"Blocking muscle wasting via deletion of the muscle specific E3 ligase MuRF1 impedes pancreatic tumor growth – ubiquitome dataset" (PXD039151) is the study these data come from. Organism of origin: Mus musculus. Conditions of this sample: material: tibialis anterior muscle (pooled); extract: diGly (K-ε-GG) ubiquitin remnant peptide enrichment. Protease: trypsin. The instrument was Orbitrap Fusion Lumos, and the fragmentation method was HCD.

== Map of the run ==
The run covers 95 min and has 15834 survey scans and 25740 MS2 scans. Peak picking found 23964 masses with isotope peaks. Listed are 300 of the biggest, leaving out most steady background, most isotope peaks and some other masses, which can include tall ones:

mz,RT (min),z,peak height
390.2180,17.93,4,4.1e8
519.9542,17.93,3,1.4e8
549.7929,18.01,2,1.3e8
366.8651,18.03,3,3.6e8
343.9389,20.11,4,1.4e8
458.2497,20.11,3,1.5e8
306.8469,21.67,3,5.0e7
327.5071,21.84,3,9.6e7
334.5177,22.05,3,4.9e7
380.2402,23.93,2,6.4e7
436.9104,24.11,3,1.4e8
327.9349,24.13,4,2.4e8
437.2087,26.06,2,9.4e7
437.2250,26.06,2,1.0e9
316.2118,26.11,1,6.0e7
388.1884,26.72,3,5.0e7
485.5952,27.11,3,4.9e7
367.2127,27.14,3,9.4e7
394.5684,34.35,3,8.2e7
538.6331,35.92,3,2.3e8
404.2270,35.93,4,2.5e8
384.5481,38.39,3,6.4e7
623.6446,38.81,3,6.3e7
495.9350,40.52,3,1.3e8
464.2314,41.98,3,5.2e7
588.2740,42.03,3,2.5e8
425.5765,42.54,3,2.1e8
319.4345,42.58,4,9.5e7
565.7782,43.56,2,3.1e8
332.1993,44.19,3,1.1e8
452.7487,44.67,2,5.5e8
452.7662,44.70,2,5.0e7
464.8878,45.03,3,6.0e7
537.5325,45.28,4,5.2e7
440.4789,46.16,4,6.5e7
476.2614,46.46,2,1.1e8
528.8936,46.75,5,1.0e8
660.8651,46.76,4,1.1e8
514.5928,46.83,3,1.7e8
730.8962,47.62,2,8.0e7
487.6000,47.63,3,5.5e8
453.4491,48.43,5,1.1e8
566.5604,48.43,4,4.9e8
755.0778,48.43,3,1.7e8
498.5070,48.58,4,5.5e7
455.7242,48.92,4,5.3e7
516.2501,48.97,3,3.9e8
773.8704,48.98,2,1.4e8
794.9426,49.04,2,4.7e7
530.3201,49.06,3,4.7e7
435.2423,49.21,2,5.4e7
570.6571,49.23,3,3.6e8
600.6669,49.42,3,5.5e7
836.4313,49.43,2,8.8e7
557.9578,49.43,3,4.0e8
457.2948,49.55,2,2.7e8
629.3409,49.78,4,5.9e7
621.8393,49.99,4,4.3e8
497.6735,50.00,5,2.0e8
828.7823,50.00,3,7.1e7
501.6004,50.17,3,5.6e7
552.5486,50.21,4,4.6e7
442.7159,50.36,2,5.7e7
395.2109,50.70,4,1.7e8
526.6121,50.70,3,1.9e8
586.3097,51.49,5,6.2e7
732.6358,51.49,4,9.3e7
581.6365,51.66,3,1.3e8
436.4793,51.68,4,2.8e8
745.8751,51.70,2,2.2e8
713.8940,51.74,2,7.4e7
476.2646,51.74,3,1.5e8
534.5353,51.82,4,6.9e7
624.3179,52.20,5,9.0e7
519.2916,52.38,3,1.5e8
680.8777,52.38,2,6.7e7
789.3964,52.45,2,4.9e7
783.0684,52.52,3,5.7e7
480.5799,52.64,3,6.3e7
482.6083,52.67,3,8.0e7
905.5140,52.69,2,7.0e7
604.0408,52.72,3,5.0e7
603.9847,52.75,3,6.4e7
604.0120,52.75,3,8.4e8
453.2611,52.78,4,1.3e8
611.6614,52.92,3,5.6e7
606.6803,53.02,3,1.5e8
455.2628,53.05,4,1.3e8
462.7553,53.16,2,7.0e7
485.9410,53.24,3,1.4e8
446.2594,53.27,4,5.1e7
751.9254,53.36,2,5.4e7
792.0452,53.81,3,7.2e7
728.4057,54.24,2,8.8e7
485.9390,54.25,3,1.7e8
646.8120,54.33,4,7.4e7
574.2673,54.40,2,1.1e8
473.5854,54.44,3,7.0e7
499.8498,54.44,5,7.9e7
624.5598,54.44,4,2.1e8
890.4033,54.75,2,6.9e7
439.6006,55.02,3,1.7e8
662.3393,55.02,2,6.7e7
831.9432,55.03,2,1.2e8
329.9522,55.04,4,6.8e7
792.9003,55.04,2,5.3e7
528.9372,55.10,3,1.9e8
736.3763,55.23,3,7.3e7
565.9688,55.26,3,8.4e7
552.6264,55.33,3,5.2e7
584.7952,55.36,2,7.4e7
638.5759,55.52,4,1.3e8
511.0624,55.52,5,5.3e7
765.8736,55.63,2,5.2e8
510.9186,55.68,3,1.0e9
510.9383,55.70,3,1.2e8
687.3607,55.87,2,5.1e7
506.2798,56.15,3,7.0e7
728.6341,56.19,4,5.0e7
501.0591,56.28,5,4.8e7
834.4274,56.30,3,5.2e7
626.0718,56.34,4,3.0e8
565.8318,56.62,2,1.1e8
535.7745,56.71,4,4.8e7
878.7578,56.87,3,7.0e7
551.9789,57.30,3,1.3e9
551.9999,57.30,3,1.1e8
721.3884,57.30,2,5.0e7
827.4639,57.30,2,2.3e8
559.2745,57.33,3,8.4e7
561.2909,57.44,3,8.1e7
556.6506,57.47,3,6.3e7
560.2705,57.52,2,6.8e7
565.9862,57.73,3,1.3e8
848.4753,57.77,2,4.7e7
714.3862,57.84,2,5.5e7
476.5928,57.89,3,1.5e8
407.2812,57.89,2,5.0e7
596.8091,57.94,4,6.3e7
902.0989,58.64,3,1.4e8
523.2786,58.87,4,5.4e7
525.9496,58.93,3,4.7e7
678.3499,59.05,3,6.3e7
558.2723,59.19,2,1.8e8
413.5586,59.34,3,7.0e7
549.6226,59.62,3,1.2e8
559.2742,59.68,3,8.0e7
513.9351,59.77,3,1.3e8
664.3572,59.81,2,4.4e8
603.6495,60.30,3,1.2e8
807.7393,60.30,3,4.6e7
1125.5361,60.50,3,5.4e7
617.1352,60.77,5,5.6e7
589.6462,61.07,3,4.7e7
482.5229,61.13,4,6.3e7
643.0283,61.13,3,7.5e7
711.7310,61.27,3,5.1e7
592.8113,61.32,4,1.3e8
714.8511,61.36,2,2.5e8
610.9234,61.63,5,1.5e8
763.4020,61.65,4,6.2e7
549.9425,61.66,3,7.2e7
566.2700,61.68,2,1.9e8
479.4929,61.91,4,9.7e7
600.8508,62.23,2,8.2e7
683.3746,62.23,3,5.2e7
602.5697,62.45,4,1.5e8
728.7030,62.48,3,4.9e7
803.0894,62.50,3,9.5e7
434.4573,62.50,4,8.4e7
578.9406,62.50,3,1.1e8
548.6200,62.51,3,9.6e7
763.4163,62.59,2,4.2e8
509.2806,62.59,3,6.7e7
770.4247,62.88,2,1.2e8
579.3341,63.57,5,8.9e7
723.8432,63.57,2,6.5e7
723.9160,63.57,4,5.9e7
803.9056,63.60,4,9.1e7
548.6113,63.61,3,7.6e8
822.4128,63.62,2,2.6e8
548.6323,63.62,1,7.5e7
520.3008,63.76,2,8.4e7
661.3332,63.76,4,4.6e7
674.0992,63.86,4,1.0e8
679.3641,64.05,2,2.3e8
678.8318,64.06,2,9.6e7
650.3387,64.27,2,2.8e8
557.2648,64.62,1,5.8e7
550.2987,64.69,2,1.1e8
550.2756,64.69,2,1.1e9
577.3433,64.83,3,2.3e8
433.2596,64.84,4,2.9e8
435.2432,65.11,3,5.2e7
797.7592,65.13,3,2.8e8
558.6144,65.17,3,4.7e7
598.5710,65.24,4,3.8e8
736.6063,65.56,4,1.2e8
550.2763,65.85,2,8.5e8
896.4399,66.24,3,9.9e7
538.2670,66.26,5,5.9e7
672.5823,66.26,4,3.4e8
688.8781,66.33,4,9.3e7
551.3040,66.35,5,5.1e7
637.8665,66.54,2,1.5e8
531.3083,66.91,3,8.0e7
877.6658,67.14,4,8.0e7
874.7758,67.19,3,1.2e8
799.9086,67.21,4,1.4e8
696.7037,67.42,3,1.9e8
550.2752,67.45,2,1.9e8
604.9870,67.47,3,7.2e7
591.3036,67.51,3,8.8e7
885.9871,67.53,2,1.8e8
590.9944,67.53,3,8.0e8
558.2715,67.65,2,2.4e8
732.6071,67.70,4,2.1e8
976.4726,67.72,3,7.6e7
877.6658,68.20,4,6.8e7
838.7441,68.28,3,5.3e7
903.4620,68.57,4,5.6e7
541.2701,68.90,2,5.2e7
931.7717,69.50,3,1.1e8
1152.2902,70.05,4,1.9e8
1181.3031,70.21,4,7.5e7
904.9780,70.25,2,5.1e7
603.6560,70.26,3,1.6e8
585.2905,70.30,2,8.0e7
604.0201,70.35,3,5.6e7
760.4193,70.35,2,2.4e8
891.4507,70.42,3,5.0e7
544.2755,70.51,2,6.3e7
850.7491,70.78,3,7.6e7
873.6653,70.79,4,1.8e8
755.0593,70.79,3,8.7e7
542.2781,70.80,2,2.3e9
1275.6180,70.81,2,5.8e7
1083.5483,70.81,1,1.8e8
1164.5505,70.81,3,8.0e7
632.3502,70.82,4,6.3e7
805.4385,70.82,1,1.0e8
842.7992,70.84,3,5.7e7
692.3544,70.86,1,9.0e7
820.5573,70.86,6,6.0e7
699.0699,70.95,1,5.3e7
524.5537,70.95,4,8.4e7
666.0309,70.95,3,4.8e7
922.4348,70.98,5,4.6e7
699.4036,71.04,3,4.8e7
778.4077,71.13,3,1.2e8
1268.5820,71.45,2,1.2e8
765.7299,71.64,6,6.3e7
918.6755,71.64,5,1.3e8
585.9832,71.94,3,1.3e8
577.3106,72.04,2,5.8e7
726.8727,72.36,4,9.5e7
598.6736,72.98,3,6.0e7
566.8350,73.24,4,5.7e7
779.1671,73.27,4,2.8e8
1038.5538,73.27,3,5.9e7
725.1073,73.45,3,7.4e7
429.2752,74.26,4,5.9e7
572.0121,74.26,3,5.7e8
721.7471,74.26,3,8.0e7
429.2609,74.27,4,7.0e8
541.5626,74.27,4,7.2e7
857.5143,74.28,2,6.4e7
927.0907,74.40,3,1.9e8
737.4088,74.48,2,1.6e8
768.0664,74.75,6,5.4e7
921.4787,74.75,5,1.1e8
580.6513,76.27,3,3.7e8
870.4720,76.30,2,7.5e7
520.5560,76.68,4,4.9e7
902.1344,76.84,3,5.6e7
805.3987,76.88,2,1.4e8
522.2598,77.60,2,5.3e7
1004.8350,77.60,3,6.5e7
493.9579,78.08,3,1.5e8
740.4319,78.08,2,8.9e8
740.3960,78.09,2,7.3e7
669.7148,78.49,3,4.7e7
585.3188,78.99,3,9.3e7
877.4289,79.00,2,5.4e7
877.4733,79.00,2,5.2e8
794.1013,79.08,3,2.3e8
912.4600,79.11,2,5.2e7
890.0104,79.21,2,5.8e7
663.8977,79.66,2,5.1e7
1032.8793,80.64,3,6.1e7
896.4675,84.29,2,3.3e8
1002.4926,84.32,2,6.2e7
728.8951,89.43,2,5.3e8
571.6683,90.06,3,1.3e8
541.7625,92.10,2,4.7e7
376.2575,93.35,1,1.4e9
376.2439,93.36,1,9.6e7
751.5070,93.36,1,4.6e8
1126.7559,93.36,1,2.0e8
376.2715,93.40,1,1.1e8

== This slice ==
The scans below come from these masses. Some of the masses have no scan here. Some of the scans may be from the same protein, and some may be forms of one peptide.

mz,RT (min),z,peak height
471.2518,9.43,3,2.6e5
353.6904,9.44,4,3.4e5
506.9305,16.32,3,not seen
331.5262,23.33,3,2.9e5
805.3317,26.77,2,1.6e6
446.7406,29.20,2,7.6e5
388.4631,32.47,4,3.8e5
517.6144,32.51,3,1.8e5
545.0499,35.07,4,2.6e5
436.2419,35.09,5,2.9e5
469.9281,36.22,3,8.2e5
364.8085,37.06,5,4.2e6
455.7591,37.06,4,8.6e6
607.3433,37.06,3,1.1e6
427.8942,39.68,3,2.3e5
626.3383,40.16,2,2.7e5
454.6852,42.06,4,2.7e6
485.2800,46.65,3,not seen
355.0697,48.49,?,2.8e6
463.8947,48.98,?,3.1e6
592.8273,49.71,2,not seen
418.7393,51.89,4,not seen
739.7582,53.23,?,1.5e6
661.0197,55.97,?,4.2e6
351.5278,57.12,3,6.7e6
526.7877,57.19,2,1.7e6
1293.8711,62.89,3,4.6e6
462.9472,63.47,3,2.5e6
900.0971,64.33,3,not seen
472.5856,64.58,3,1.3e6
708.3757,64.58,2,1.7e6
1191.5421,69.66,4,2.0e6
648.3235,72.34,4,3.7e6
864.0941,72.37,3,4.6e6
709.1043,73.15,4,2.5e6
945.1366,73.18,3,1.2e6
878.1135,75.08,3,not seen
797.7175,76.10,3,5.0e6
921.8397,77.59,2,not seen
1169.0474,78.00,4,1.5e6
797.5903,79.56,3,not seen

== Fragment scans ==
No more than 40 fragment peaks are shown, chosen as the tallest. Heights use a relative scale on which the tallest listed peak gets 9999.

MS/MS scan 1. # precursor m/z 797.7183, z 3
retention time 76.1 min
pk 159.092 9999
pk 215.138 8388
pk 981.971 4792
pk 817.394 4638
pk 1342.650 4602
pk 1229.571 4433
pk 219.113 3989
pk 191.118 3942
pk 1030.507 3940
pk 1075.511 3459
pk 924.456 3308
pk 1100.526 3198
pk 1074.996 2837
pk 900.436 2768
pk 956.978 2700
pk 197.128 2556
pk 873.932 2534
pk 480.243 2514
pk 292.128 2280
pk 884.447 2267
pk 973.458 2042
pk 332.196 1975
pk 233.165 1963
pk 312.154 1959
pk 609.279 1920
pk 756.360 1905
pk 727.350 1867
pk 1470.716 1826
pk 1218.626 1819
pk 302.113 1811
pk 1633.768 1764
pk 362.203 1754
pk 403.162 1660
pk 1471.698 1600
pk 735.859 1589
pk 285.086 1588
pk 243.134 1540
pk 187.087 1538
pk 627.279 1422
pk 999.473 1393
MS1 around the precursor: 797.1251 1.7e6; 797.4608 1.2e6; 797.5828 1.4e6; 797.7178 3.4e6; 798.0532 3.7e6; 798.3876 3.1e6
Candidate sequences:
1) ELWDTLYQLETDKFEFGEK, probability 0.99
Explained peaks: 159.09 imm(W), 215.14 a2, 243.13 b2, 292.13 internal YQ, 302.11 internal WD, 403.16 internal WDT, 480.24 y4, 609.28 y5, 627.28 b5-H2O, 727.35 y12-NH3²⁺, 735.86 y12²⁺, 756.36 y6, 817.39 y13²⁺, 873.93 y14²⁺, 884.45 y7, 924.46 y15²⁺, 973.46 y16-NH3²⁺, 981.97 y16²⁺, 999.47 y8, 1075.00 y17²⁺, 1100.53 y9, 1229.57 y10, 1342.65 y11, 1470.72 y12, 1633.77 y13

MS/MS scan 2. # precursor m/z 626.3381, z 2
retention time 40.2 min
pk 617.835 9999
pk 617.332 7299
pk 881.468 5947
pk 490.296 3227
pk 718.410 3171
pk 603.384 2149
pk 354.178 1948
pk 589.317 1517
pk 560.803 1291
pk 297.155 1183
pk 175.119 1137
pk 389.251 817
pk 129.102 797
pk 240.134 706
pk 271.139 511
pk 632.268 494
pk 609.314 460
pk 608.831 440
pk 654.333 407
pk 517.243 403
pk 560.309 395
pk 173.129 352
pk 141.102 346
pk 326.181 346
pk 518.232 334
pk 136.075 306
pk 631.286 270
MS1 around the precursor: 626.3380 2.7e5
Candidate sequences:
1) QK[GG]YDITTLR, probability 0.99
Explained peaks: 136.08 imm(Y), 175.12 y1, 354.18 b2-NH3, 389.25 y3, 490.30 y4, 517.24 b3-NH3, 603.38 y5, 617.33 p-H2O²⁺, 617.84 p-NH3²⁺, 631.29 b4-H2O, 632.27 b4-NH3, 718.41 y6, 881.47 y7

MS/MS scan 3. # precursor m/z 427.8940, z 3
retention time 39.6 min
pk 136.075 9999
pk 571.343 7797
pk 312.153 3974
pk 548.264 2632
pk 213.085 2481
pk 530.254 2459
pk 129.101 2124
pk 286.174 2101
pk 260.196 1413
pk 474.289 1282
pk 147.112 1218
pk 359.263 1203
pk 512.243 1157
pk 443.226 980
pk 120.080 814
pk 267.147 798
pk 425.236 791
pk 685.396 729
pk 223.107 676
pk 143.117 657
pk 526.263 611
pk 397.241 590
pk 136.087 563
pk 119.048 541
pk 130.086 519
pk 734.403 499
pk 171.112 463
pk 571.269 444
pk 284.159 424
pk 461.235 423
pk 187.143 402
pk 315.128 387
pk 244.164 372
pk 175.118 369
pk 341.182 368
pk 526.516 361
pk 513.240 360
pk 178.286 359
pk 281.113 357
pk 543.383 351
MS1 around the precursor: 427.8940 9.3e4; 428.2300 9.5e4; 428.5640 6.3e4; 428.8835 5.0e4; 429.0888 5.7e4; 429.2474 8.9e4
Candidate sequences:
1) KSSGTSYPDVLK, probability 0.99
Explained peaks: 129.10 y1-H2O, 130.09 y1-NH3, 136.08 imm(Y), 147.11 y1, 213.09 internal PD, 260.20 y2, 286.17 y5²⁺, 312.15 internal PDV, 359.26 y3, 425.24 internal PDVL, 443.23 b5-H2O, 461.24 b5, 474.29 y4, 530.25 b6-H2O, 548.26 b6, 571.34 y5, 734.40 y6

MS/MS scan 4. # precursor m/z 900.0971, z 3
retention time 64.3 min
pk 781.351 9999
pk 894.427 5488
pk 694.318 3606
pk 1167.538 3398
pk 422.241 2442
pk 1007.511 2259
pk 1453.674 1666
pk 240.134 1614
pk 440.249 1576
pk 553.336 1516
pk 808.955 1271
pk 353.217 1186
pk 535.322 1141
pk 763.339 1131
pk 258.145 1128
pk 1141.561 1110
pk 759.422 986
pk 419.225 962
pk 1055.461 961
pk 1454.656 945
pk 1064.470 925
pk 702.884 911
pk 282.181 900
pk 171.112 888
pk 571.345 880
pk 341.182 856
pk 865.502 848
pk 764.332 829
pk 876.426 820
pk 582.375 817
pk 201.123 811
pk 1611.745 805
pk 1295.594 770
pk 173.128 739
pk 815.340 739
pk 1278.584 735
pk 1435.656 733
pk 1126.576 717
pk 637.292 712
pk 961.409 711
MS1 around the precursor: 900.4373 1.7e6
Candidate sequences:
1) VASISLPTSC[Carbamidomethyl]ASAGTQC[Carbamidomethyl]LISGW[Dioxidation]GNTK, probability 0.90
Explained peaks: 171.11 b2, 173.13 internal SI-CO, 201.12 internal SI, 240.13 b3-H2O, 258.15 b3, 353.22 b4-H2O, 419.23 y4, 440.25 b5-H2O, 553.34 b6-H2O, 571.35 b6, 637.29 y5, 694.32 y6, 763.34 y7-H2O, 764.33 y7-NH3, 781.35 y7, 876.43 y8-H2O, 894.43 y8, 1007.51 y9, 1055.46 y20-H2O²⁺, 1064.47 y20²⁺, 1167.54 y10, 1278.58 y11-NH3, 1295.59 y11, 1435.66 y13-H2O, 1453.67 y13, 1611.75 y15

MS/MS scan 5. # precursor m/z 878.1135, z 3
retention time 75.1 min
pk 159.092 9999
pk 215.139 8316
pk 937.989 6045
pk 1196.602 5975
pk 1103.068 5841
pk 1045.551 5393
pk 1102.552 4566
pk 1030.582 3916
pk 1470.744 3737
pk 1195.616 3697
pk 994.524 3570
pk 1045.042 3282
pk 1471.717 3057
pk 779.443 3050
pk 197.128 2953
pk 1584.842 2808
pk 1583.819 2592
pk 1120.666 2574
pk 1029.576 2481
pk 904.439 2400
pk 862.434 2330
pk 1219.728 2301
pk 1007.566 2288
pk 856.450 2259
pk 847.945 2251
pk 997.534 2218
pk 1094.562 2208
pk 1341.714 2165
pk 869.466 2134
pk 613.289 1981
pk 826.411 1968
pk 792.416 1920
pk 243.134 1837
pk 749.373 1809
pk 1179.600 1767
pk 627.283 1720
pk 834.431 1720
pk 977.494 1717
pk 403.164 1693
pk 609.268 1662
Against scan 1, this peptide measures about 241.19 Da heavier. Recurring here: scan 1's b2. Moved by the same mass, divided by the ion's charge: that scan's y6 to 997.53 (y8 here), y9 to 1341.71 (y11 here), y10 to 1470.74 (y12 here), y11 to 1583.82 (y13 here), y12²⁺ to 856.45 (y14²⁺ here).
Candidate sequences:
1) ELWDTLYQLETDKFEFGEKLK, probability 0.99
Explained peaks: 159.09 imm(W), 215.14 a2, 243.13 b2, 627.28 b5-H2O, 792.42 y13²⁺, 847.95 y14-NH3²⁺, 856.45 y14²⁺, 937.99 y15²⁺, 994.52 y16²⁺, 997.53 y8, 1045.04 y17²⁺, 1045.55 y17²⁺+i, 1102.55 y18²⁺, 1195.62 y19²⁺, 1341.71 y11, 1470.74 y12, 1583.82 y13

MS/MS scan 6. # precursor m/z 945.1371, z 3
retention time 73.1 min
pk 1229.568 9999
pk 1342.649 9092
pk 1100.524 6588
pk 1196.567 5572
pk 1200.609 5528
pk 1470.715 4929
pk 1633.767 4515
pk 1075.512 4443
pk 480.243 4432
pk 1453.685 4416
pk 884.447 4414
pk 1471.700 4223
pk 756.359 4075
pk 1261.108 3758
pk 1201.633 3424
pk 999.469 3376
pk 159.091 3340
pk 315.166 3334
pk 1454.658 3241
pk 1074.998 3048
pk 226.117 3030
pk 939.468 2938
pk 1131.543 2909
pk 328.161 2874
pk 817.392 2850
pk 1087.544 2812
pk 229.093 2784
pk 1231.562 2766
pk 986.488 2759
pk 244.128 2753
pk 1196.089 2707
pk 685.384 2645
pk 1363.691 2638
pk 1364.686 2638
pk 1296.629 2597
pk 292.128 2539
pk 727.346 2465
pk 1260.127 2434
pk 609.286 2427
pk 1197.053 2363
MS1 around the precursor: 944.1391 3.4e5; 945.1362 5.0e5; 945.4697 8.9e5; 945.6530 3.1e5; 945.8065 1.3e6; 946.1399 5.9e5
Compared with scan 1, the neutral mass is about 442.26 Da heavier. Recurring here: scan 1's y8, y9, y10, y11, y12, y13, y13²⁺ and y17²⁺. Shifted by that mass: that scan's b2 to 685.38 (b6 here).
Candidate sequences:
1) DKAKELWDTLYQLETDKFEFGEK, probability 0.99
Explained peaks: 159.09 imm(W), 226.12 b2-H2O, 244.13 b2, 292.13 internal YQ, 315.17 b3, 480.24 y4, 609.29 y5, 685.38 b6, 727.35 y12-NH3²⁺, 756.36 y6, 817.39 y13²⁺, 884.45 y7, 939.47 p-NH3³⁺, 986.49 b8, 999.47 y8, 1075.00 y17²⁺, 1087.54 b9, 1100.52 y9, 1131.54 y18²⁺, 1196.09 y19²⁺, 1200.61 b10, 1229.57 y10, 1260.13 y20²⁺, 1342.65 y11, 1363.69 b11, 1364.69 b11+i, 1453.69 y12-NH3, 1470.72 y12, 1633.77 y13

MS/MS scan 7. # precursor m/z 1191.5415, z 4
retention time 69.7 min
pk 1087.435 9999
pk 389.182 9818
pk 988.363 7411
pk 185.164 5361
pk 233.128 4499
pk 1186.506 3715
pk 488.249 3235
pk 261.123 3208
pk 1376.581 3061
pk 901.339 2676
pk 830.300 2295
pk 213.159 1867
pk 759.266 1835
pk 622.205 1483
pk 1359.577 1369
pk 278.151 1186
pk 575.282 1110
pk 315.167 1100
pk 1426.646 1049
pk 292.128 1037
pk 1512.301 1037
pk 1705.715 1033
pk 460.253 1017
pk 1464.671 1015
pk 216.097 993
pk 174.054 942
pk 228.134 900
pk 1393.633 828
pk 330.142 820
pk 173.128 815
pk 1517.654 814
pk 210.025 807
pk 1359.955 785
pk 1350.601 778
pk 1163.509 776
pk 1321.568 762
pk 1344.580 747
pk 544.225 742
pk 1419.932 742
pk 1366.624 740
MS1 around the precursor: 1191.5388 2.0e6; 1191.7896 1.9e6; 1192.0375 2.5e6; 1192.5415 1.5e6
Candidate sequences: no peptide assigned

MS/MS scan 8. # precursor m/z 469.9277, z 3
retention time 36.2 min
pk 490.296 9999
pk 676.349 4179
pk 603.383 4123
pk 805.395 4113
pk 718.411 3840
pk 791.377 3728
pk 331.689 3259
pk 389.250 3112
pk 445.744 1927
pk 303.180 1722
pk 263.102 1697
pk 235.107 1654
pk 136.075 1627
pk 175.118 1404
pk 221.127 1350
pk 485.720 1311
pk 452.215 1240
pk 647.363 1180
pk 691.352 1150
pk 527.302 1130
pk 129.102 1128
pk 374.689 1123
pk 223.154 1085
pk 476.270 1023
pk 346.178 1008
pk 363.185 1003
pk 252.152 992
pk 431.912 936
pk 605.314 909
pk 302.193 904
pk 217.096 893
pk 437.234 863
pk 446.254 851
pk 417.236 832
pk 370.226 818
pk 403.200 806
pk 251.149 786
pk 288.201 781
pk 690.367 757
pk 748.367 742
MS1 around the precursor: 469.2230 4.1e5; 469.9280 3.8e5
Against scan 2, this peptide measures about 156.10 Da heavier. The peaks in common include that scan's y1, y3, y4, y5 and y6.
Candidate sequences:
1) RQK[GG]YDITTLR, probability 0.99
Explained peaks: 136.08 imm(Y), 175.12 y1, 288.20 y2, 302.19 y5²⁺, 389.25 y3, 403.20 b5²⁺, 490.30 y4, 527.30 b3, 603.38 y5, 690.37 b4, 718.41 y6, 805.40 b5

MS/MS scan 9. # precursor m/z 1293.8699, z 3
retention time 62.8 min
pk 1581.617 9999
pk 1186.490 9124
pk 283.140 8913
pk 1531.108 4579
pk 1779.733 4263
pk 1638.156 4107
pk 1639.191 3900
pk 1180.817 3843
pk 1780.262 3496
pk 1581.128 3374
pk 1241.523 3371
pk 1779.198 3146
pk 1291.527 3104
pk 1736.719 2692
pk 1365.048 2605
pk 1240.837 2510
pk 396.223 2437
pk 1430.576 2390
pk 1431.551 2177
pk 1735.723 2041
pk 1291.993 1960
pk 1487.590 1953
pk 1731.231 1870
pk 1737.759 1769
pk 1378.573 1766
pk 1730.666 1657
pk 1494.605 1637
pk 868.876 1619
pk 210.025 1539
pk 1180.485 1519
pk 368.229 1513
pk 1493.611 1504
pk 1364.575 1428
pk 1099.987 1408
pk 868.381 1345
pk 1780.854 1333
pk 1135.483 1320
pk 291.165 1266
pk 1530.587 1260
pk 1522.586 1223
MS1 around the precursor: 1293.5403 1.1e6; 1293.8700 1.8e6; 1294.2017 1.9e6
Candidate sequences:
1) SAYPGQITSNMFC[Carbamidomethyl]AGYLEGGKDSC[Carbamidomethyl]QGDSGGPVVC[Carbamidomethyl]SGK with a calcium ion in place of two protons (+37.947 Da); the site is not settled, probability 0.40
Explained peaks: 291.17 y3, 1291.99 y25²⁺, 1494.61 y15, 1522.59 y29-H2O²⁺, 1530.59 b29-NH3²⁺, 1731.23 y33²⁺, 1737.76 y17, 1779.73 y34²⁺

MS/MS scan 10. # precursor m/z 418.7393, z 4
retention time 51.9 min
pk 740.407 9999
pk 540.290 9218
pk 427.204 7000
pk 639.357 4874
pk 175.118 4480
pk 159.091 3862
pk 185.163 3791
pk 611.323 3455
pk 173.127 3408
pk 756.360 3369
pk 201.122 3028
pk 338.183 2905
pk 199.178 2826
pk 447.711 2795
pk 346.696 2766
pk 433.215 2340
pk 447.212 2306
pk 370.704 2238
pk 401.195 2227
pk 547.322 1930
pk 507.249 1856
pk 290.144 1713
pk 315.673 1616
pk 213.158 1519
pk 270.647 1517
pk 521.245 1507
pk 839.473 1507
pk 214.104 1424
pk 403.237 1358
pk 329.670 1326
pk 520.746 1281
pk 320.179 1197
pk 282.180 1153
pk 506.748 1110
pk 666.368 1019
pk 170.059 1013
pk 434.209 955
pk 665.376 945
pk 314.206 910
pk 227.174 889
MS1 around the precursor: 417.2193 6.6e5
Candidate sequences:
1) KKNYWLVTVLHDR, probability 0.99
Explained peaks: 159.09 imm(W), 173.13 internal VT-CO, 175.12 y1, 185.16 internal LV-CO, 201.12 internal VT, 213.16 internal LV, 214.10 y3²⁺, 270.65 y4²⁺, 290.14 y2, 314.21 internal LVT, 320.18 y5²⁺, 370.70 y6²⁺, 427.20 y3, 540.29 y4, 639.36 y5, 740.41 y6, 839.47 y7

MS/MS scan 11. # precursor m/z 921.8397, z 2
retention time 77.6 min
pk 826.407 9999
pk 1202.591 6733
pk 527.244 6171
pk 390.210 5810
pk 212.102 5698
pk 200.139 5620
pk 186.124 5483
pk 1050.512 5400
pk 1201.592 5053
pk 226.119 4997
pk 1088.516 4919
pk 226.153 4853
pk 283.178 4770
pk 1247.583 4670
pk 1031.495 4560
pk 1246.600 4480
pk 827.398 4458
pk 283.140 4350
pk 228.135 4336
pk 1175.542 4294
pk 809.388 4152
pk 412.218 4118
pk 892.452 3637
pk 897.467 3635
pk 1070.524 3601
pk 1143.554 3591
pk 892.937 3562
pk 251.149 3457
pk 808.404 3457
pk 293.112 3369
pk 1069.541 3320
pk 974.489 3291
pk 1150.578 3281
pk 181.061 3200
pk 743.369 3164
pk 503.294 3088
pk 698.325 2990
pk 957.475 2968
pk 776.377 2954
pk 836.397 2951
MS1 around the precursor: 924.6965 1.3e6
Candidate sequences: unknown

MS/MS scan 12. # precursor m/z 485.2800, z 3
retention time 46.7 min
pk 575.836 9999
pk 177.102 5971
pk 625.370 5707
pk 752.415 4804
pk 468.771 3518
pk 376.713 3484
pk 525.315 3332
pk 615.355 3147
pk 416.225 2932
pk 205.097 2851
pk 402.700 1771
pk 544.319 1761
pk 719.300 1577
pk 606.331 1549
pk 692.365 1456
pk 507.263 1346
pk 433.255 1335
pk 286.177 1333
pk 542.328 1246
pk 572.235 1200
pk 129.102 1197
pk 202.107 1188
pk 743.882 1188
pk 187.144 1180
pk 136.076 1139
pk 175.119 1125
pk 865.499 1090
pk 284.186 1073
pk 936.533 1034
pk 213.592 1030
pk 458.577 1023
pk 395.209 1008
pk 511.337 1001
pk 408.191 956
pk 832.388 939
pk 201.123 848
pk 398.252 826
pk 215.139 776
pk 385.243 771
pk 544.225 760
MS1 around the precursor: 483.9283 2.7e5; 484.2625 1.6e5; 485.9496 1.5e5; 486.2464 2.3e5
Candidate sequences:
1) GFVTIAIHAKPGSR, probability 0.99
Explained peaks: 175.12 y1, 177.10 a2, 187.14 internal TI-CO, 201.12 internal VT, 205.10 b2, 215.14 internal TI, 286.18 internal TIA, 376.71 y7²⁺, 385.24 internal VTIA, 416.23 y4, 433.26 y8²⁺, 468.77 y9²⁺, 525.32 y10²⁺, 544.32 y5, 575.84 y11²⁺, 615.36 y6, 625.37 y12²⁺, 752.42 y7, 865.50 y8, 936.53 y9

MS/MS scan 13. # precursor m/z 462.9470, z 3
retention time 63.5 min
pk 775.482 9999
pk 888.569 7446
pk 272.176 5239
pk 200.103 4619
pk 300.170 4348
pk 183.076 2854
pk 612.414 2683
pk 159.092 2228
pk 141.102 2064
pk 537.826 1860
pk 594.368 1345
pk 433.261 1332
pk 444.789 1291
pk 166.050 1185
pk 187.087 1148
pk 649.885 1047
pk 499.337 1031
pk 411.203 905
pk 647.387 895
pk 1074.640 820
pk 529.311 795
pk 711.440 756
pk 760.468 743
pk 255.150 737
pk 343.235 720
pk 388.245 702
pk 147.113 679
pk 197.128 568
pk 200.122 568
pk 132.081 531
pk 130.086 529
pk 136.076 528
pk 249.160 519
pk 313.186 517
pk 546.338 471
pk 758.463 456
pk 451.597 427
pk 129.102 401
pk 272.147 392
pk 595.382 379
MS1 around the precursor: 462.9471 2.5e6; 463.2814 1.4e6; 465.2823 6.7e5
Candidate sequences:
1) AQLWIYLRPVK, probability 0.99
Explained peaks: 129.10 y1-H2O, 130.09 y1-NH3, 136.08 imm(Y), 147.11 y1, 159.09 imm(W), 183.08 b2-NH3, 197.13 internal PV, 200.10 b2, 272.18 internal LW-CO, 300.17 internal LW, 313.19 b3, 343.24 y3, 388.25 y6²⁺, 444.79 y7²⁺, 499.34 y4, 529.31 y8-NH3²⁺, 537.83 y8²⁺, 546.34 internal IYLR, 594.37 y9²⁺, 612.41 y5, 649.89 y10-NH3²⁺, 758.46 y6-NH3, 775.48 y6, 888.57 y7, 1074.64 y8

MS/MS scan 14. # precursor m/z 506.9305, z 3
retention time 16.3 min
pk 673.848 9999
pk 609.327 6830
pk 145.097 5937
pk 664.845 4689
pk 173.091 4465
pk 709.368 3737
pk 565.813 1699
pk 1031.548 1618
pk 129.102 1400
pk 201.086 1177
Candidate sequences:
1) TAESVEDK[GG]KAAQK, probability 0.45
2) TAESVEDKK[GG]AAQK, probability 0.40
Same sequence; the site is what is uncertain.
Explained peaks for the first candidate: 129.10 y1-H2O, 145.10 a2, 173.09 b2, 201.09 internal AE, 565.81 y9²⁺, 609.33 y10²⁺, 664.85 y11-H2O²⁺, 673.85 y11²⁺, 709.37 y12²⁺, 1031.55 y8

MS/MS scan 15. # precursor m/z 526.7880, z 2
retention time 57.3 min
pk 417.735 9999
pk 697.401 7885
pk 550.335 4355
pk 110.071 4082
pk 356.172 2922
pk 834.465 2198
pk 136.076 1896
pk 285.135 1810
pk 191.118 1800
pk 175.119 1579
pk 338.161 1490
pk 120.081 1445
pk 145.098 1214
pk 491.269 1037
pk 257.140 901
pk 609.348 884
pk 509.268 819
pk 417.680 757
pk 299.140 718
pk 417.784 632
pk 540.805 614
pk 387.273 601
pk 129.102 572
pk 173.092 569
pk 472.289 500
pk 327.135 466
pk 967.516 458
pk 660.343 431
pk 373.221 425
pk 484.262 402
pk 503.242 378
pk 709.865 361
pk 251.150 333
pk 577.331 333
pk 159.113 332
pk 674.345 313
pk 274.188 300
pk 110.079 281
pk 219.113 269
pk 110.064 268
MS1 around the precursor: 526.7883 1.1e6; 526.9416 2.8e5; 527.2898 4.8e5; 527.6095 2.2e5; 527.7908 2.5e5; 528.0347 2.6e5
Candidate sequences:
1) AFHFYLVR, probability 0.99
Explained peaks: 110.07 imm(H), 120.08 imm(F), 136.08 imm(Y), 175.12 y1, 191.12 a2, 219.11 b2, 257.14 internal FH-CO, 274.19 y2, 285.14 internal FH, 338.16 b3-H2O, 356.17 b3, 387.27 y3, 417.74 y6²⁺, 491.27 y7²⁺, 503.24 b4, 550.34 y4, 697.40 y5, 834.47 y6
Probable co-eluting peptide: TAYYLMNIHVTPR [z=3] - 173.09 b2, 373.22 y3, 472.29 y4, 609.35 y5, 967.52 y8

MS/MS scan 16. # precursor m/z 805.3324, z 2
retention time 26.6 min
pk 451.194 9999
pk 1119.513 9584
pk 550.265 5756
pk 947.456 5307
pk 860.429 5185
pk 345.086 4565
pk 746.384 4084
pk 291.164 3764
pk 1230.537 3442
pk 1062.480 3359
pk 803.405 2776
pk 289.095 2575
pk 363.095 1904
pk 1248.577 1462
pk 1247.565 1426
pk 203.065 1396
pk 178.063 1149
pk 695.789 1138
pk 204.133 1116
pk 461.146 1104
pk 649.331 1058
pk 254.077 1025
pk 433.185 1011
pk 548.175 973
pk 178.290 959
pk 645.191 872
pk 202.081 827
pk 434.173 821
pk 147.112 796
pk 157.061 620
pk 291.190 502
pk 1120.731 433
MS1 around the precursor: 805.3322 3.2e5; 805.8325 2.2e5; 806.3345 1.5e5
Candidate sequences:
1) DSC[Carbamidomethyl]QGDSGGPVVC[Carbamidomethyl]SGK, probability 0.99
Explained peaks: 147.11 y1, 202.08 internal SGG, 203.07 b2, 204.13 y2, 289.10 internal C[Carbamidomethyl]Q, 291.16 y3, 345.09 b3-H2O, 363.10 b3, 433.19 y4-H2O, 434.17 y4-NH3, 451.19 y4, 461.15 internal C[Carbamidomethyl]QGD, 548.18 b5, 550.27 y5, 645.19 b6-H2O, 649.33 y6, 695.79 y14-NH3²⁺, 746.38 y7, 803.41 y8, 860.43 y9, 947.46 y10, 1062.48 y11, 1119.51 y12, 1230.54 y13-NH3, 1247.57 y13, 1248.58 y13+i

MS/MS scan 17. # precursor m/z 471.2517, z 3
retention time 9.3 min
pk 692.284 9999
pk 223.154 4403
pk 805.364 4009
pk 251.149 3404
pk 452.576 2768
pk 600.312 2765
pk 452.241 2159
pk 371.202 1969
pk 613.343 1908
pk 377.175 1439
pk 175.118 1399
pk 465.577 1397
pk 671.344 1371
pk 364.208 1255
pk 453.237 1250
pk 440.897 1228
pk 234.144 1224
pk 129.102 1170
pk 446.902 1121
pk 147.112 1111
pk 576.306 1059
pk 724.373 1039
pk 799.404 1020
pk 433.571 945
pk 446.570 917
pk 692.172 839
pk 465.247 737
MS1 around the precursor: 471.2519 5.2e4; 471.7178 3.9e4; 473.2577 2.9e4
Candidate sequences:
1) SRIDQAQK[GG]HSK, probability 0.99
Explained peaks: 129.10 y1-H2O, 147.11 y1, 234.14 y2, 371.20 y3, 465.25 p-H2O³⁺, 465.58 p-NH3³⁺, 600.31 b5, 613.34 y4, 671.34 b6, 724.37 y5-NH3, 799.40 b7

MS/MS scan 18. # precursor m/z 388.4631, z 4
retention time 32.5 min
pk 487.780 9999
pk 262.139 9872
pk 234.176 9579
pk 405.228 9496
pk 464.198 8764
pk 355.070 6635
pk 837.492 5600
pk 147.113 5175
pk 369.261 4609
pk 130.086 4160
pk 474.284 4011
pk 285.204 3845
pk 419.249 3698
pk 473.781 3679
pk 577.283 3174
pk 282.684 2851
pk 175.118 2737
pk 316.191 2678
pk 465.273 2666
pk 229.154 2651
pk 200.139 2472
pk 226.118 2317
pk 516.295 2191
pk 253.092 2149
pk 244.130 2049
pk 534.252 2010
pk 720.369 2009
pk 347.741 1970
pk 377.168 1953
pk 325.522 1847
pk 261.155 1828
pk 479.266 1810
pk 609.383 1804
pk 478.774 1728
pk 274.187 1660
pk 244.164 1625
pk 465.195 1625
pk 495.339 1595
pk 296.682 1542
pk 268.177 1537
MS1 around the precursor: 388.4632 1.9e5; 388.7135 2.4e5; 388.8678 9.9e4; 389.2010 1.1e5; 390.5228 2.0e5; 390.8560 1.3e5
Candidate sequences:
1) RKPLNIDHLSDDK, probability 0.99
Explained peaks: 130.09 y1-NH3, 147.11 y1, 244.13 y2-H2O, 253.09 internal DH, 262.14 y2, 268.18 b2-NH3, 285.20 b2, 296.68 b5-NH3²⁺, 325.52 b8³⁺, 377.17 y3, 419.25 b7²⁺, 464.20 y4, 478.77 b8-H2O²⁺, 479.27 b8-NH3²⁺, 487.78 b8²⁺, 495.34 b4, 577.28 y5, 609.38 b5, 837.49 b7

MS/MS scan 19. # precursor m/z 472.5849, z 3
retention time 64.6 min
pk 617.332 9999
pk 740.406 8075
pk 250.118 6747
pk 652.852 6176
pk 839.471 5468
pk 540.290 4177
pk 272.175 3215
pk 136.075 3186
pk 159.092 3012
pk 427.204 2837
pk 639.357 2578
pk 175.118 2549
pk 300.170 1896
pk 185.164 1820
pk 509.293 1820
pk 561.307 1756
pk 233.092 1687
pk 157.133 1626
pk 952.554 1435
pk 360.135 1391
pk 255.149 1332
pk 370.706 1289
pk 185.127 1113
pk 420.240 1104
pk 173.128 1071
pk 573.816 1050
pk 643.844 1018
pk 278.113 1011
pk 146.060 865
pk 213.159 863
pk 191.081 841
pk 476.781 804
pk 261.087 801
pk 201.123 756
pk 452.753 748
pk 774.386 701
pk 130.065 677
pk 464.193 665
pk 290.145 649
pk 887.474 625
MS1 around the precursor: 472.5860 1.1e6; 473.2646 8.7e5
Compared with scan 10, the neutral mass is about 256.20 Da lighter. Shared peaks include scan 10's y1, y2, y3, y4, y5, y6, y6²⁺ and y7.
Candidate sequences:
1) NYWLVTVLHDR, probability 0.99
Explained peaks: 136.08 imm(Y), 159.09 imm(W), 173.13 internal VT-CO, 175.12 y1, 185.16 internal LV-CO, 201.12 internal VT, 213.16 internal LV, 250.12 a2, 261.09 b2-NH3, 272.18 internal WL-CO, 278.11 b2, 290.15 y2, 300.17 internal WL, 370.71 y6²⁺, 420.24 y7²⁺, 427.20 y3, 464.19 b3, 476.78 y8²⁺, 540.29 y4, 561.31 y9-NH3²⁺, 639.36 y5, 740.41 y6, 839.47 y7, 952.55 y8

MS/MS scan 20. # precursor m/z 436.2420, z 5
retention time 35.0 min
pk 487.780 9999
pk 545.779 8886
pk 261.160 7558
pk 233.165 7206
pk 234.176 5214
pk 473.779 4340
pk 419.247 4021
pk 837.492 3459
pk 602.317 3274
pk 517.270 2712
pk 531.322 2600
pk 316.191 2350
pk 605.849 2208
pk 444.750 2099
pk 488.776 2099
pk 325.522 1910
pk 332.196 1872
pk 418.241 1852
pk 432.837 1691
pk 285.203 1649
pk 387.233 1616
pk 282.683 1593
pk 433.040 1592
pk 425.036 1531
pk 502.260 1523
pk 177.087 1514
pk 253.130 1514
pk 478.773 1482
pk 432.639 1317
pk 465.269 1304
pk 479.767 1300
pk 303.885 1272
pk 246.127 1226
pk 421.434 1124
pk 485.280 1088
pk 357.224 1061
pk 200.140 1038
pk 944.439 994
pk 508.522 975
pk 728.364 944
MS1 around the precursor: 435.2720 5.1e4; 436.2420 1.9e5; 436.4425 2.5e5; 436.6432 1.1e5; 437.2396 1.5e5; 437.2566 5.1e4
Against scan 18, this peptide measures about 626.35 Da heavier. Recurring here: scan 18's b2, b7, b7²⁺, b8²⁺ and b8³⁺.
Candidate sequences:
1) RKPLNIDHLSDDK[GG]LRDK, probability 0.95
2) RKPLNIDHLSDDKLRDK[GG], probability 0.05
Same sequence; the site is what is uncertain.
Explained peaks for the first candidate: 285.20 b2, 325.52 b8³⁺, 387.23 y5²⁺, 418.24 y3, 419.25 b7²⁺, 432.64 p-H2O⁵⁺, 432.84 p-NH3⁵⁺, 433.04 p-NH3⁵⁺+i, 444.75 y6²⁺, 478.77 b8-H2O²⁺, 487.78 b8²⁺, 502.26 y7²⁺, 531.32 y4, 545.78 y8²⁺, 602.32 y9²⁺, 728.36 y11²⁺, 837.49 b7

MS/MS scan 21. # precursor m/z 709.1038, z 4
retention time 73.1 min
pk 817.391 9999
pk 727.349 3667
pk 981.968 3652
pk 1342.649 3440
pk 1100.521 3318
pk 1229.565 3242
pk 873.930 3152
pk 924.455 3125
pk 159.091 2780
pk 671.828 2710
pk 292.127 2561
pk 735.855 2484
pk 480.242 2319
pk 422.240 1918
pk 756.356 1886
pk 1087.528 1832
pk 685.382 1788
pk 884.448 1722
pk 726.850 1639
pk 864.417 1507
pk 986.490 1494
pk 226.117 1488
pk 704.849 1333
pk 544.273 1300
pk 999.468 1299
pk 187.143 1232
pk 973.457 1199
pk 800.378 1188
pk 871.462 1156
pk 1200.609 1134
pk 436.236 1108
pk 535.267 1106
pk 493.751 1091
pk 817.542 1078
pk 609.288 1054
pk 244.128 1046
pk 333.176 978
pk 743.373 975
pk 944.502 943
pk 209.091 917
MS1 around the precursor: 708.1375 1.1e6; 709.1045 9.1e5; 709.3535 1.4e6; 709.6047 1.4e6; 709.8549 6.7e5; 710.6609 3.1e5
Same neutral mass as scan 6, at another charge and at about the same time. Shared peaks include scan 6's y5, y6, y7, y8, y9, y10, y11 and y13²⁺.
Candidate sequences:
1) DKAKELWDTLYQLETDKFEFGEK, probability 0.99
Explained peaks: 159.09 imm(W), 226.12 b2-H2O, 244.13 b2, 292.13 internal YQ, 333.18 y3, 436.24 b7²⁺, 480.24 y4, 493.75 b8²⁺, 535.27 b9-H2O²⁺, 544.27 b9²⁺, 609.29 y5, 671.83 y11²⁺, 685.38 b6, 704.85 p-NH3⁴⁺, 726.85 y12-H2O²⁺, 727.35 y12-NH3²⁺, 735.86 y12²⁺, 756.36 y6, 817.39 y13²⁺, 871.46 b7, 873.93 y14²⁺, 884.45 y7, 924.46 y15²⁺, 973.46 y16-NH3²⁺, 981.97 y16²⁺, 986.49 b8, 999.47 y8, 1087.53 b9, 1100.52 y9, 1229.57 y10, 1342.65 y11

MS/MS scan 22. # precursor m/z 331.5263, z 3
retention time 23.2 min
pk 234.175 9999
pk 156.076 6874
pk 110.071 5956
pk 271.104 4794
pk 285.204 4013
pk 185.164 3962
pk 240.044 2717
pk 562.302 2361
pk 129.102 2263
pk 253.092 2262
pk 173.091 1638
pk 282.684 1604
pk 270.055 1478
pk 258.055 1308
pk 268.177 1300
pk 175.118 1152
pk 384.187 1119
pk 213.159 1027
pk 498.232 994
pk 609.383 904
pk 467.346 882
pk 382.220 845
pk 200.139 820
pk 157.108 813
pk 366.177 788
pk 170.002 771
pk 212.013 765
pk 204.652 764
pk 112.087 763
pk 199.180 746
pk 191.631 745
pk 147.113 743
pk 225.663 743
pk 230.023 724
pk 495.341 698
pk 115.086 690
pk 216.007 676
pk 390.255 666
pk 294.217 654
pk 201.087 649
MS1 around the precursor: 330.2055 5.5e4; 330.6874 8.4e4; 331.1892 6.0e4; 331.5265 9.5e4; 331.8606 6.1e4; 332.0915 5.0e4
Compared with scan 18, the neutral mass is about 558.27 Da lighter. Shared peaks include scan 18's b2, b4 and b5.
Candidate sequences:
1) RKPLNIDH, probability 0.99
Explained peaks: 110.07 imm(H), 112.09 imm(R-NH3), 156.08 y1, 191.63 b3²⁺, 253.09 y2-H2O, 268.18 b2-NH3, 271.10 y2, 285.20 b2, 366.18 y3-H2O, 384.19 y3, 467.35 a4, 495.34 b4, 498.23 y4, 609.38 b5

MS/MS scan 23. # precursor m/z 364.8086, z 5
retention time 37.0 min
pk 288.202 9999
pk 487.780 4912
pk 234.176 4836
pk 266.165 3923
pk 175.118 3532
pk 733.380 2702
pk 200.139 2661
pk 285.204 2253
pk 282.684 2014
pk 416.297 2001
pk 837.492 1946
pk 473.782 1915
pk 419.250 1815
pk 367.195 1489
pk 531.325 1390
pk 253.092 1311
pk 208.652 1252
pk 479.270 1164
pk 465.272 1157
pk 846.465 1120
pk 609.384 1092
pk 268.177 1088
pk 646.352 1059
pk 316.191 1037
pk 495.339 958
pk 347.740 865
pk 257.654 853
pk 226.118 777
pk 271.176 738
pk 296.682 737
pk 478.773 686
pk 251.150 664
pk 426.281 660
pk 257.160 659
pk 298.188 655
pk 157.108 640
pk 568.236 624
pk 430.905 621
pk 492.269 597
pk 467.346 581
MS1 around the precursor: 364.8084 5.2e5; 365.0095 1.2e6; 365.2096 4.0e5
Compared with scan 18, the neutral mass is about 269.18 Da heavier. The peaks in common include that scan's b2, b4, b5, b7, b7²⁺ and b8²⁺. Shifted by that mass: that scan's y1 to 416.30 (y3 here), y2 to 531.33 (y4 here), y3 to 646.35 (y5 here), y4 to 733.38 (y6 here), y5 to 846.47 (y7 here).
Candidate sequences:
1) RKPLNIDHLSDDKLR, probability 0.99
Explained peaks: 157.11 y1-H2O, 175.12 y1, 200.14 y3-NH3²⁺, 208.65 y3²⁺, 251.15 internal HL, 253.09 internal DH, 257.16 y4-H2O²⁺, 257.65 y4-NH3²⁺, 266.17 y4²⁺, 268.18 b2-NH3, 271.18 y2-NH3, 285.20 b2, 288.20 y2, 296.68 b5-NH3²⁺, 367.20 y6²⁺, 416.30 y3, 419.25 b7²⁺, 467.35 a4, 478.77 b8-H2O²⁺, 479.27 b8-NH3²⁺, 487.78 b8²⁺, 492.27 y8²⁺, 495.34 b4, 531.33 y4, 609.38 b5, 646.35 y5, 733.38 y6, 837.49 b7, 846.47 y7

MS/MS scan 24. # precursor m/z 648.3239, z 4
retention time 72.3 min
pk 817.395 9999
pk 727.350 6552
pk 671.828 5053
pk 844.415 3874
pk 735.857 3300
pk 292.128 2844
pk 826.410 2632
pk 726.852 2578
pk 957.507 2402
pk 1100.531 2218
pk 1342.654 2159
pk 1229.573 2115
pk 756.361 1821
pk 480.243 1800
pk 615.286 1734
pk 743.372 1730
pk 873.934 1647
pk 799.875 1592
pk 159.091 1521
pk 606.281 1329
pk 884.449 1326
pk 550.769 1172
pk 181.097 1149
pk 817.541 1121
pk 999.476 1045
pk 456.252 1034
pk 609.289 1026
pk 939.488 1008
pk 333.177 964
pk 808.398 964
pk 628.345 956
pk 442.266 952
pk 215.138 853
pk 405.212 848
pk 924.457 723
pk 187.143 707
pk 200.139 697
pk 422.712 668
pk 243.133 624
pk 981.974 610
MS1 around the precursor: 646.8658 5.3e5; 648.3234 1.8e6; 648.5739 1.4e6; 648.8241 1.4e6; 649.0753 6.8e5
Against scan 1, the neutral mass is about 199.13 Da heavier. Shared peaks include scan 1's y9, y10, y11, y12²⁺, y13²⁺, y14²⁺, y15²⁺ and y16²⁺. Moved by the same mass: that scan's b2 to 442.27 (b4 here).
Candidate sequences:
1) AKELWDTLYQLETDKFEFGEK, probability 0.99
Explained peaks: 159.09 imm(W), 187.14 internal TL-CO, 200.14 b2, 215.14 internal TL, 243.13 internal EL, 292.13 internal YQ, 333.18 y3, 405.21 internal LYQ, 422.71 b7²⁺, 442.27 b4, 480.24 y4, 550.77 y9²⁺, 606.28 y10-H2O²⁺, 609.29 y5, 615.29 y10²⁺, 628.35 b5, 671.83 y11²⁺, 726.85 y12-H2O²⁺, 727.35 y12-NH3²⁺, 735.86 y12²⁺, 743.37 b6, 756.36 y6, 808.40 y13-H2O²⁺, 817.40 y13²⁺, 826.41 b7-H2O, 844.42 b7, 873.93 y14²⁺, 884.45 y7, 924.46 y15²⁺, 939.49 b8-H2O, 957.51 b8, 981.97 y16²⁺, 999.48 y8, 1100.53 y9, 1229.57 y10, 1342.65 y11

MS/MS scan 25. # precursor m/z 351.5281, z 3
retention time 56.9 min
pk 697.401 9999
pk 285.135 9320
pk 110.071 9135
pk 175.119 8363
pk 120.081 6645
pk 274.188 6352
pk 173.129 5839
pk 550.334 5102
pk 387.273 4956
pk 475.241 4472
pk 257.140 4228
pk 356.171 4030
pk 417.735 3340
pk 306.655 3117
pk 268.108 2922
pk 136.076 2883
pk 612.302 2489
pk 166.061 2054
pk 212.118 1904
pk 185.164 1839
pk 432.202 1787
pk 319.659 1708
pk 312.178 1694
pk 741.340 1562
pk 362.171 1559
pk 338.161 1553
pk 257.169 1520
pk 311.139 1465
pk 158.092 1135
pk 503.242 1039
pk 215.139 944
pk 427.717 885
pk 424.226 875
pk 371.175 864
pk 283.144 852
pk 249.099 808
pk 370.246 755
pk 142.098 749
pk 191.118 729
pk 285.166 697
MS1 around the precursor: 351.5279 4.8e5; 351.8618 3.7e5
Same neutral mass as scan 15, in a different charge state and at about the same time. The peaks in common include that scan's b3, b4, y1, y2, y3, y4, y5 and y6²⁺.
Candidate sequences:
1) AFHFYLVR, probability 0.99
Explained peaks: 110.07 imm(H), 120.08 imm(F), 136.08 imm(Y), 158.09 y1-NH3, 175.12 y1, 191.12 a2, 257.14 internal FH-CO, 274.19 y2, 283.14 internal FY-CO, 285.14 internal FH, 311.14 internal FY, 338.16 b3-H2O, 356.17 b3, 370.25 y3-NH3, 387.27 y3, 417.74 y6²⁺, 424.23 internal FYL, 432.20 internal FHF, 503.24 b4, 550.33 y4, 697.40 y5

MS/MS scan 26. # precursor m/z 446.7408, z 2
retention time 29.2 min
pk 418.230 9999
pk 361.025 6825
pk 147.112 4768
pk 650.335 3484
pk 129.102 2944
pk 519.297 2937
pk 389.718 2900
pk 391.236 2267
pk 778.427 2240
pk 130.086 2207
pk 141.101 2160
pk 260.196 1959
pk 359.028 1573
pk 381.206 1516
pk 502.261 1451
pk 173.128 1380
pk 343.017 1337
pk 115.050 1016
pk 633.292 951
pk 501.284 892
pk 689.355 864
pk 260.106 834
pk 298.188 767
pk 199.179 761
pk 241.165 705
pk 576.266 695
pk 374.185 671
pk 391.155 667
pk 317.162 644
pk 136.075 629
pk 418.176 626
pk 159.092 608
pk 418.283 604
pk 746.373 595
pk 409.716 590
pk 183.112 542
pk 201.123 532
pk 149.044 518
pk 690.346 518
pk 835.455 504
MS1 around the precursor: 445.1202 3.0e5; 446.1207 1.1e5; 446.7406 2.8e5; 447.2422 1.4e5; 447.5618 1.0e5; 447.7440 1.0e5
Candidate sequences:
1) NKSSDTLK, probability 0.65
Explained peaks: 129.10 y1-H2O, 130.09 y1-NH3, 147.11 y1, 260.20 y2, 381.21 y7-NH3²⁺, 389.72 y7²⁺, 650.34 y6, 746.37 b7, 778.43 y7

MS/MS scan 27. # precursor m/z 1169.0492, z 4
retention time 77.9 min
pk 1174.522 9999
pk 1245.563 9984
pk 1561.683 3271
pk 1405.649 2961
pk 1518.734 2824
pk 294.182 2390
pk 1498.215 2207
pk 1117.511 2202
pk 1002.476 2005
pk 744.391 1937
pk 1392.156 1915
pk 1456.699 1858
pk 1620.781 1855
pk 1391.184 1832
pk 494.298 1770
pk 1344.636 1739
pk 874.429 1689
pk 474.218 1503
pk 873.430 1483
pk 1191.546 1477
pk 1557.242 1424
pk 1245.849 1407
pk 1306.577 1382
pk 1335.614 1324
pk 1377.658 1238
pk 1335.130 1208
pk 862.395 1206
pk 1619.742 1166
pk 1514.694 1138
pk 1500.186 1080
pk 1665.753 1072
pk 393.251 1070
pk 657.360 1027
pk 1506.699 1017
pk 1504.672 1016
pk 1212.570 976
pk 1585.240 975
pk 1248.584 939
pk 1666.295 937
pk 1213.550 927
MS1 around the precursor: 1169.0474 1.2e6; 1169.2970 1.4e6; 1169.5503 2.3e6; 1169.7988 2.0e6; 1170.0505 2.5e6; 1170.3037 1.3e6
Candidate sequences: not identified

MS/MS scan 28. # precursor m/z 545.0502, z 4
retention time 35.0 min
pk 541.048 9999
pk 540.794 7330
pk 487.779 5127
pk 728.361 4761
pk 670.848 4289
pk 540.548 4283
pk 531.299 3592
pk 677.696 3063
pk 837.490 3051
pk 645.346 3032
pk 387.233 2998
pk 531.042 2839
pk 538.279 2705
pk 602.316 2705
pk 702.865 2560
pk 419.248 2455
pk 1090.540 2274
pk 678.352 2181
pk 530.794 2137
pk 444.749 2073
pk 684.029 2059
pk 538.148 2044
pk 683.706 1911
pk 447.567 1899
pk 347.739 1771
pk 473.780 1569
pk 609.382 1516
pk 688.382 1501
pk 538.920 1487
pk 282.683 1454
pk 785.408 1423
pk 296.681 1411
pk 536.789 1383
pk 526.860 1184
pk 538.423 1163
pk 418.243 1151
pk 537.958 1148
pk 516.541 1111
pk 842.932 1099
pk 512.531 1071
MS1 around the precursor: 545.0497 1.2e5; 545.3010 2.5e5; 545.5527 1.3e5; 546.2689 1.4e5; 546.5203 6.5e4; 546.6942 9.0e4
The same neutral mass as scan 20, in a different charge state and at about the same time. Shared peaks include that scan's b7, b7²⁺, b8²⁺, y3, y5²⁺, y6²⁺, y9²⁺ and y11²⁺.
Candidate sequences:
1) RKPLNIDHLSDDK[GG]LRDK, probability 0.90
2) RKPLNIDHLSDDKLRDK[GG], probability 0.10
Same sequence; the site is what is uncertain.
Explained peaks for the first candidate: 296.68 b5-NH3²⁺, 387.23 y5²⁺, 418.24 y3, 419.25 b7²⁺, 444.75 y6²⁺, 447.57 y10³⁺, 487.78 b8²⁺, 540.55 p-H2O⁴⁺, 540.79 p-NH3⁴⁺, 541.05 p-NH3⁴⁺+i, 602.32 y9²⁺, 609.38 b5, 645.35 b11²⁺, 670.85 y10²⁺, 677.70 b16³⁺, 702.87 b12²⁺, 728.36 y11²⁺, 837.49 b7, 1090.54 y8

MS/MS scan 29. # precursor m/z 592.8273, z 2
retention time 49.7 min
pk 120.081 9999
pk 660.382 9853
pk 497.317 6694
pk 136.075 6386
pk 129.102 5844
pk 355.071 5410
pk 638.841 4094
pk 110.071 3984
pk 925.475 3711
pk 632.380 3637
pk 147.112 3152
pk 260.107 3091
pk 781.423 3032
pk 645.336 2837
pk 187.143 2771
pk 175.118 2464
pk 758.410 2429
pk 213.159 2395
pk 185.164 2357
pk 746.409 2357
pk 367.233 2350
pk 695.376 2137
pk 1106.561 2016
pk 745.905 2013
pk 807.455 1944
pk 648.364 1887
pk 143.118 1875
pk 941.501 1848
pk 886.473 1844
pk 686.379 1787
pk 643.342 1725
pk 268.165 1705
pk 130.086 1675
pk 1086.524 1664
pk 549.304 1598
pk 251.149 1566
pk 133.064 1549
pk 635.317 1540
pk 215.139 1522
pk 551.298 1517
Candidate sequences: unknown

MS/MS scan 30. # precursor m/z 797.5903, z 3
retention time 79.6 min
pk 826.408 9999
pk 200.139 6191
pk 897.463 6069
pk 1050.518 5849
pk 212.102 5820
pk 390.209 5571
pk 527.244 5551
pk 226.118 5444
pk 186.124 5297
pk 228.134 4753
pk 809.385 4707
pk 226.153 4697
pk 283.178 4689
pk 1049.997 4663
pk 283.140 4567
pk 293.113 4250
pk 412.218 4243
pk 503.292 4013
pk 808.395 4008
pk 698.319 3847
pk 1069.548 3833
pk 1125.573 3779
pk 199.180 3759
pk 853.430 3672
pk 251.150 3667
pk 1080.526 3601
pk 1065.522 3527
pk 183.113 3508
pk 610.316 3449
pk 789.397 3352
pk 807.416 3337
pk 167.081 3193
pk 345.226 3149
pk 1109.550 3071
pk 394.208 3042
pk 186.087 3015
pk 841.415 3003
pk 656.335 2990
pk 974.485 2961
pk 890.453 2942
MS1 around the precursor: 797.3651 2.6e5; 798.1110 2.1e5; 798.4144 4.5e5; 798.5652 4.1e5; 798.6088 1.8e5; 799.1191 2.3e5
Candidate sequences: no peptide assigned

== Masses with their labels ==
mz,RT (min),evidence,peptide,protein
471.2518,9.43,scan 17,SRIDQAQK[GG]HSK,Tnnt3
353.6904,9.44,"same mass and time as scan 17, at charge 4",SRIDQAQK[GG]HSK,Tnnt3
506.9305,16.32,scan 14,TAESVEDK[GG]KAAQK (site uncertain),Ttn
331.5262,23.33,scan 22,RKPLNIDH,Tnnt3
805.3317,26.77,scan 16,DSC[Carbamidomethyl]QGDSGGPVVC[Carbamidomethyl]SGK,"PRSS1 of Bos taurus, a contaminant"
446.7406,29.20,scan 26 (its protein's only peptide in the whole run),NKSSDTLK (uncertain),"Mtss1, if the peptide is right (rests on one peptide)"
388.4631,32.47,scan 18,RKPLNIDHLSDDK,Tnnt3
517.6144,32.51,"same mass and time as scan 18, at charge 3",RKPLNIDHLSDDK,Tnnt3
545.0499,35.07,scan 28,RKPLNIDHLSDDK[GG]LRDK (site uncertain),Tnnt3
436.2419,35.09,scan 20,RKPLNIDHLSDDK[GG]LRDK (site uncertain),Tnnt3
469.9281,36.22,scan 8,RQK[GG]YDITTLR,Tnnt3
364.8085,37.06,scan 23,RKPLNIDHLSDDKLR,Tnnt3
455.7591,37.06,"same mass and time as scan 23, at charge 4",RKPLNIDHLSDDKLR,Tnnt3
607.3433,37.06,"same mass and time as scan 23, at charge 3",RKPLNIDHLSDDKLR,Tnnt3
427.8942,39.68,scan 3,KSSGTSYPDVLK,"PRSS1 of Bos taurus, a contaminant"
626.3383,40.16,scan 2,QK[GG]YDITTLR,Tnnt3
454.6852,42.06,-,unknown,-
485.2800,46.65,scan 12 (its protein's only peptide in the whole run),GFVTIAIHAKPGSR,UPF0235 protein C15orf40 homolog (Q9CRC3) (rests on one peptide)
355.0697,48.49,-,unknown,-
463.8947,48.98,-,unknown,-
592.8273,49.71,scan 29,unknown,-
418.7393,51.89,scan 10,KKNYWLVTVLHDR,Prorsd1
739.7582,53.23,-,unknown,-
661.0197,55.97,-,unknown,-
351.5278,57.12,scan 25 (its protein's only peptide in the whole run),AFHFYLVR,Art3 (rests on one peptide)
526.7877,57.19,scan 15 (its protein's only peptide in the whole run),AFHFYLVR,Art3 (rests on one peptide)
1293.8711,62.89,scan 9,"SAYPGQITSNMFC[Carbamidomethyl]AGYLEGGKDSC[Carbamidomethyl]QGDSGGPVVC[Carbamidomethyl]SGK, carrying a calcium ion in place of two protons (+37.947 Da) at an undetermined site (only a guess)","PRSS1 of Bos taurus, a contaminant, if the peptide is right"
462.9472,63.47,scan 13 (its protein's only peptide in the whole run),AQLWIYLRPVK,Mstn (rests on one peptide)
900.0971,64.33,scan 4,VASISLPTSC[Carbamidomethyl]ASAGTQC[Carbamidomethyl]LISGW[Dioxidation]GNTK,"PRSS1 of Bos taurus, a contaminant"
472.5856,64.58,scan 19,NYWLVTVLHDR,Prorsd1
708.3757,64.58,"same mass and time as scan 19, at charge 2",NYWLVTVLHDR,Prorsd1
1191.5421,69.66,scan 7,unknown,-
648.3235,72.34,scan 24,AKELWDTLYQLETDKFEFGEK,Tnnt3
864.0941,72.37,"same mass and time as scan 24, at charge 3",AKELWDTLYQLETDKFEFGEK,Tnnt3
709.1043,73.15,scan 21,DKAKELWDTLYQLETDKFEFGEK,Tnnt3
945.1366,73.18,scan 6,DKAKELWDTLYQLETDKFEFGEK,Tnnt3
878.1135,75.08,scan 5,ELWDTLYQLETDKFEFGEKLK,Tnnt3
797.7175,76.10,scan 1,ELWDTLYQLETDKFEFGEK,Tnnt3
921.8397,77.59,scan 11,unknown,-
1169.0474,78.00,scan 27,unknown,-
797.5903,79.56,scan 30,unknown,-

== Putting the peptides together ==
- Scans 1, 2, 5, 6, 8, 17, 18, 20, 21, 22, 23, 24 and 28: 11 peptides of Troponin T, fast skeletal muscle (Tnnt3, Q9QZ47). These scans cover residues 197-257 of its 272 residues.
- Scans 3, 4 and 16: 3 peptides of Serine protease 1 (PRSS1, P00760, Bos taurus), a common contaminant. These scans cover residues 123-159 and 194-209 of its 246 residues. Scan 9 may belong here too.
- Scans 10 and 19: 2 peptides of Prolyl-tRNA synthetase associated domain-containing protein 1 (Prorsd1, Q9D820). These scans cover residues 57-69 of its 169 residues.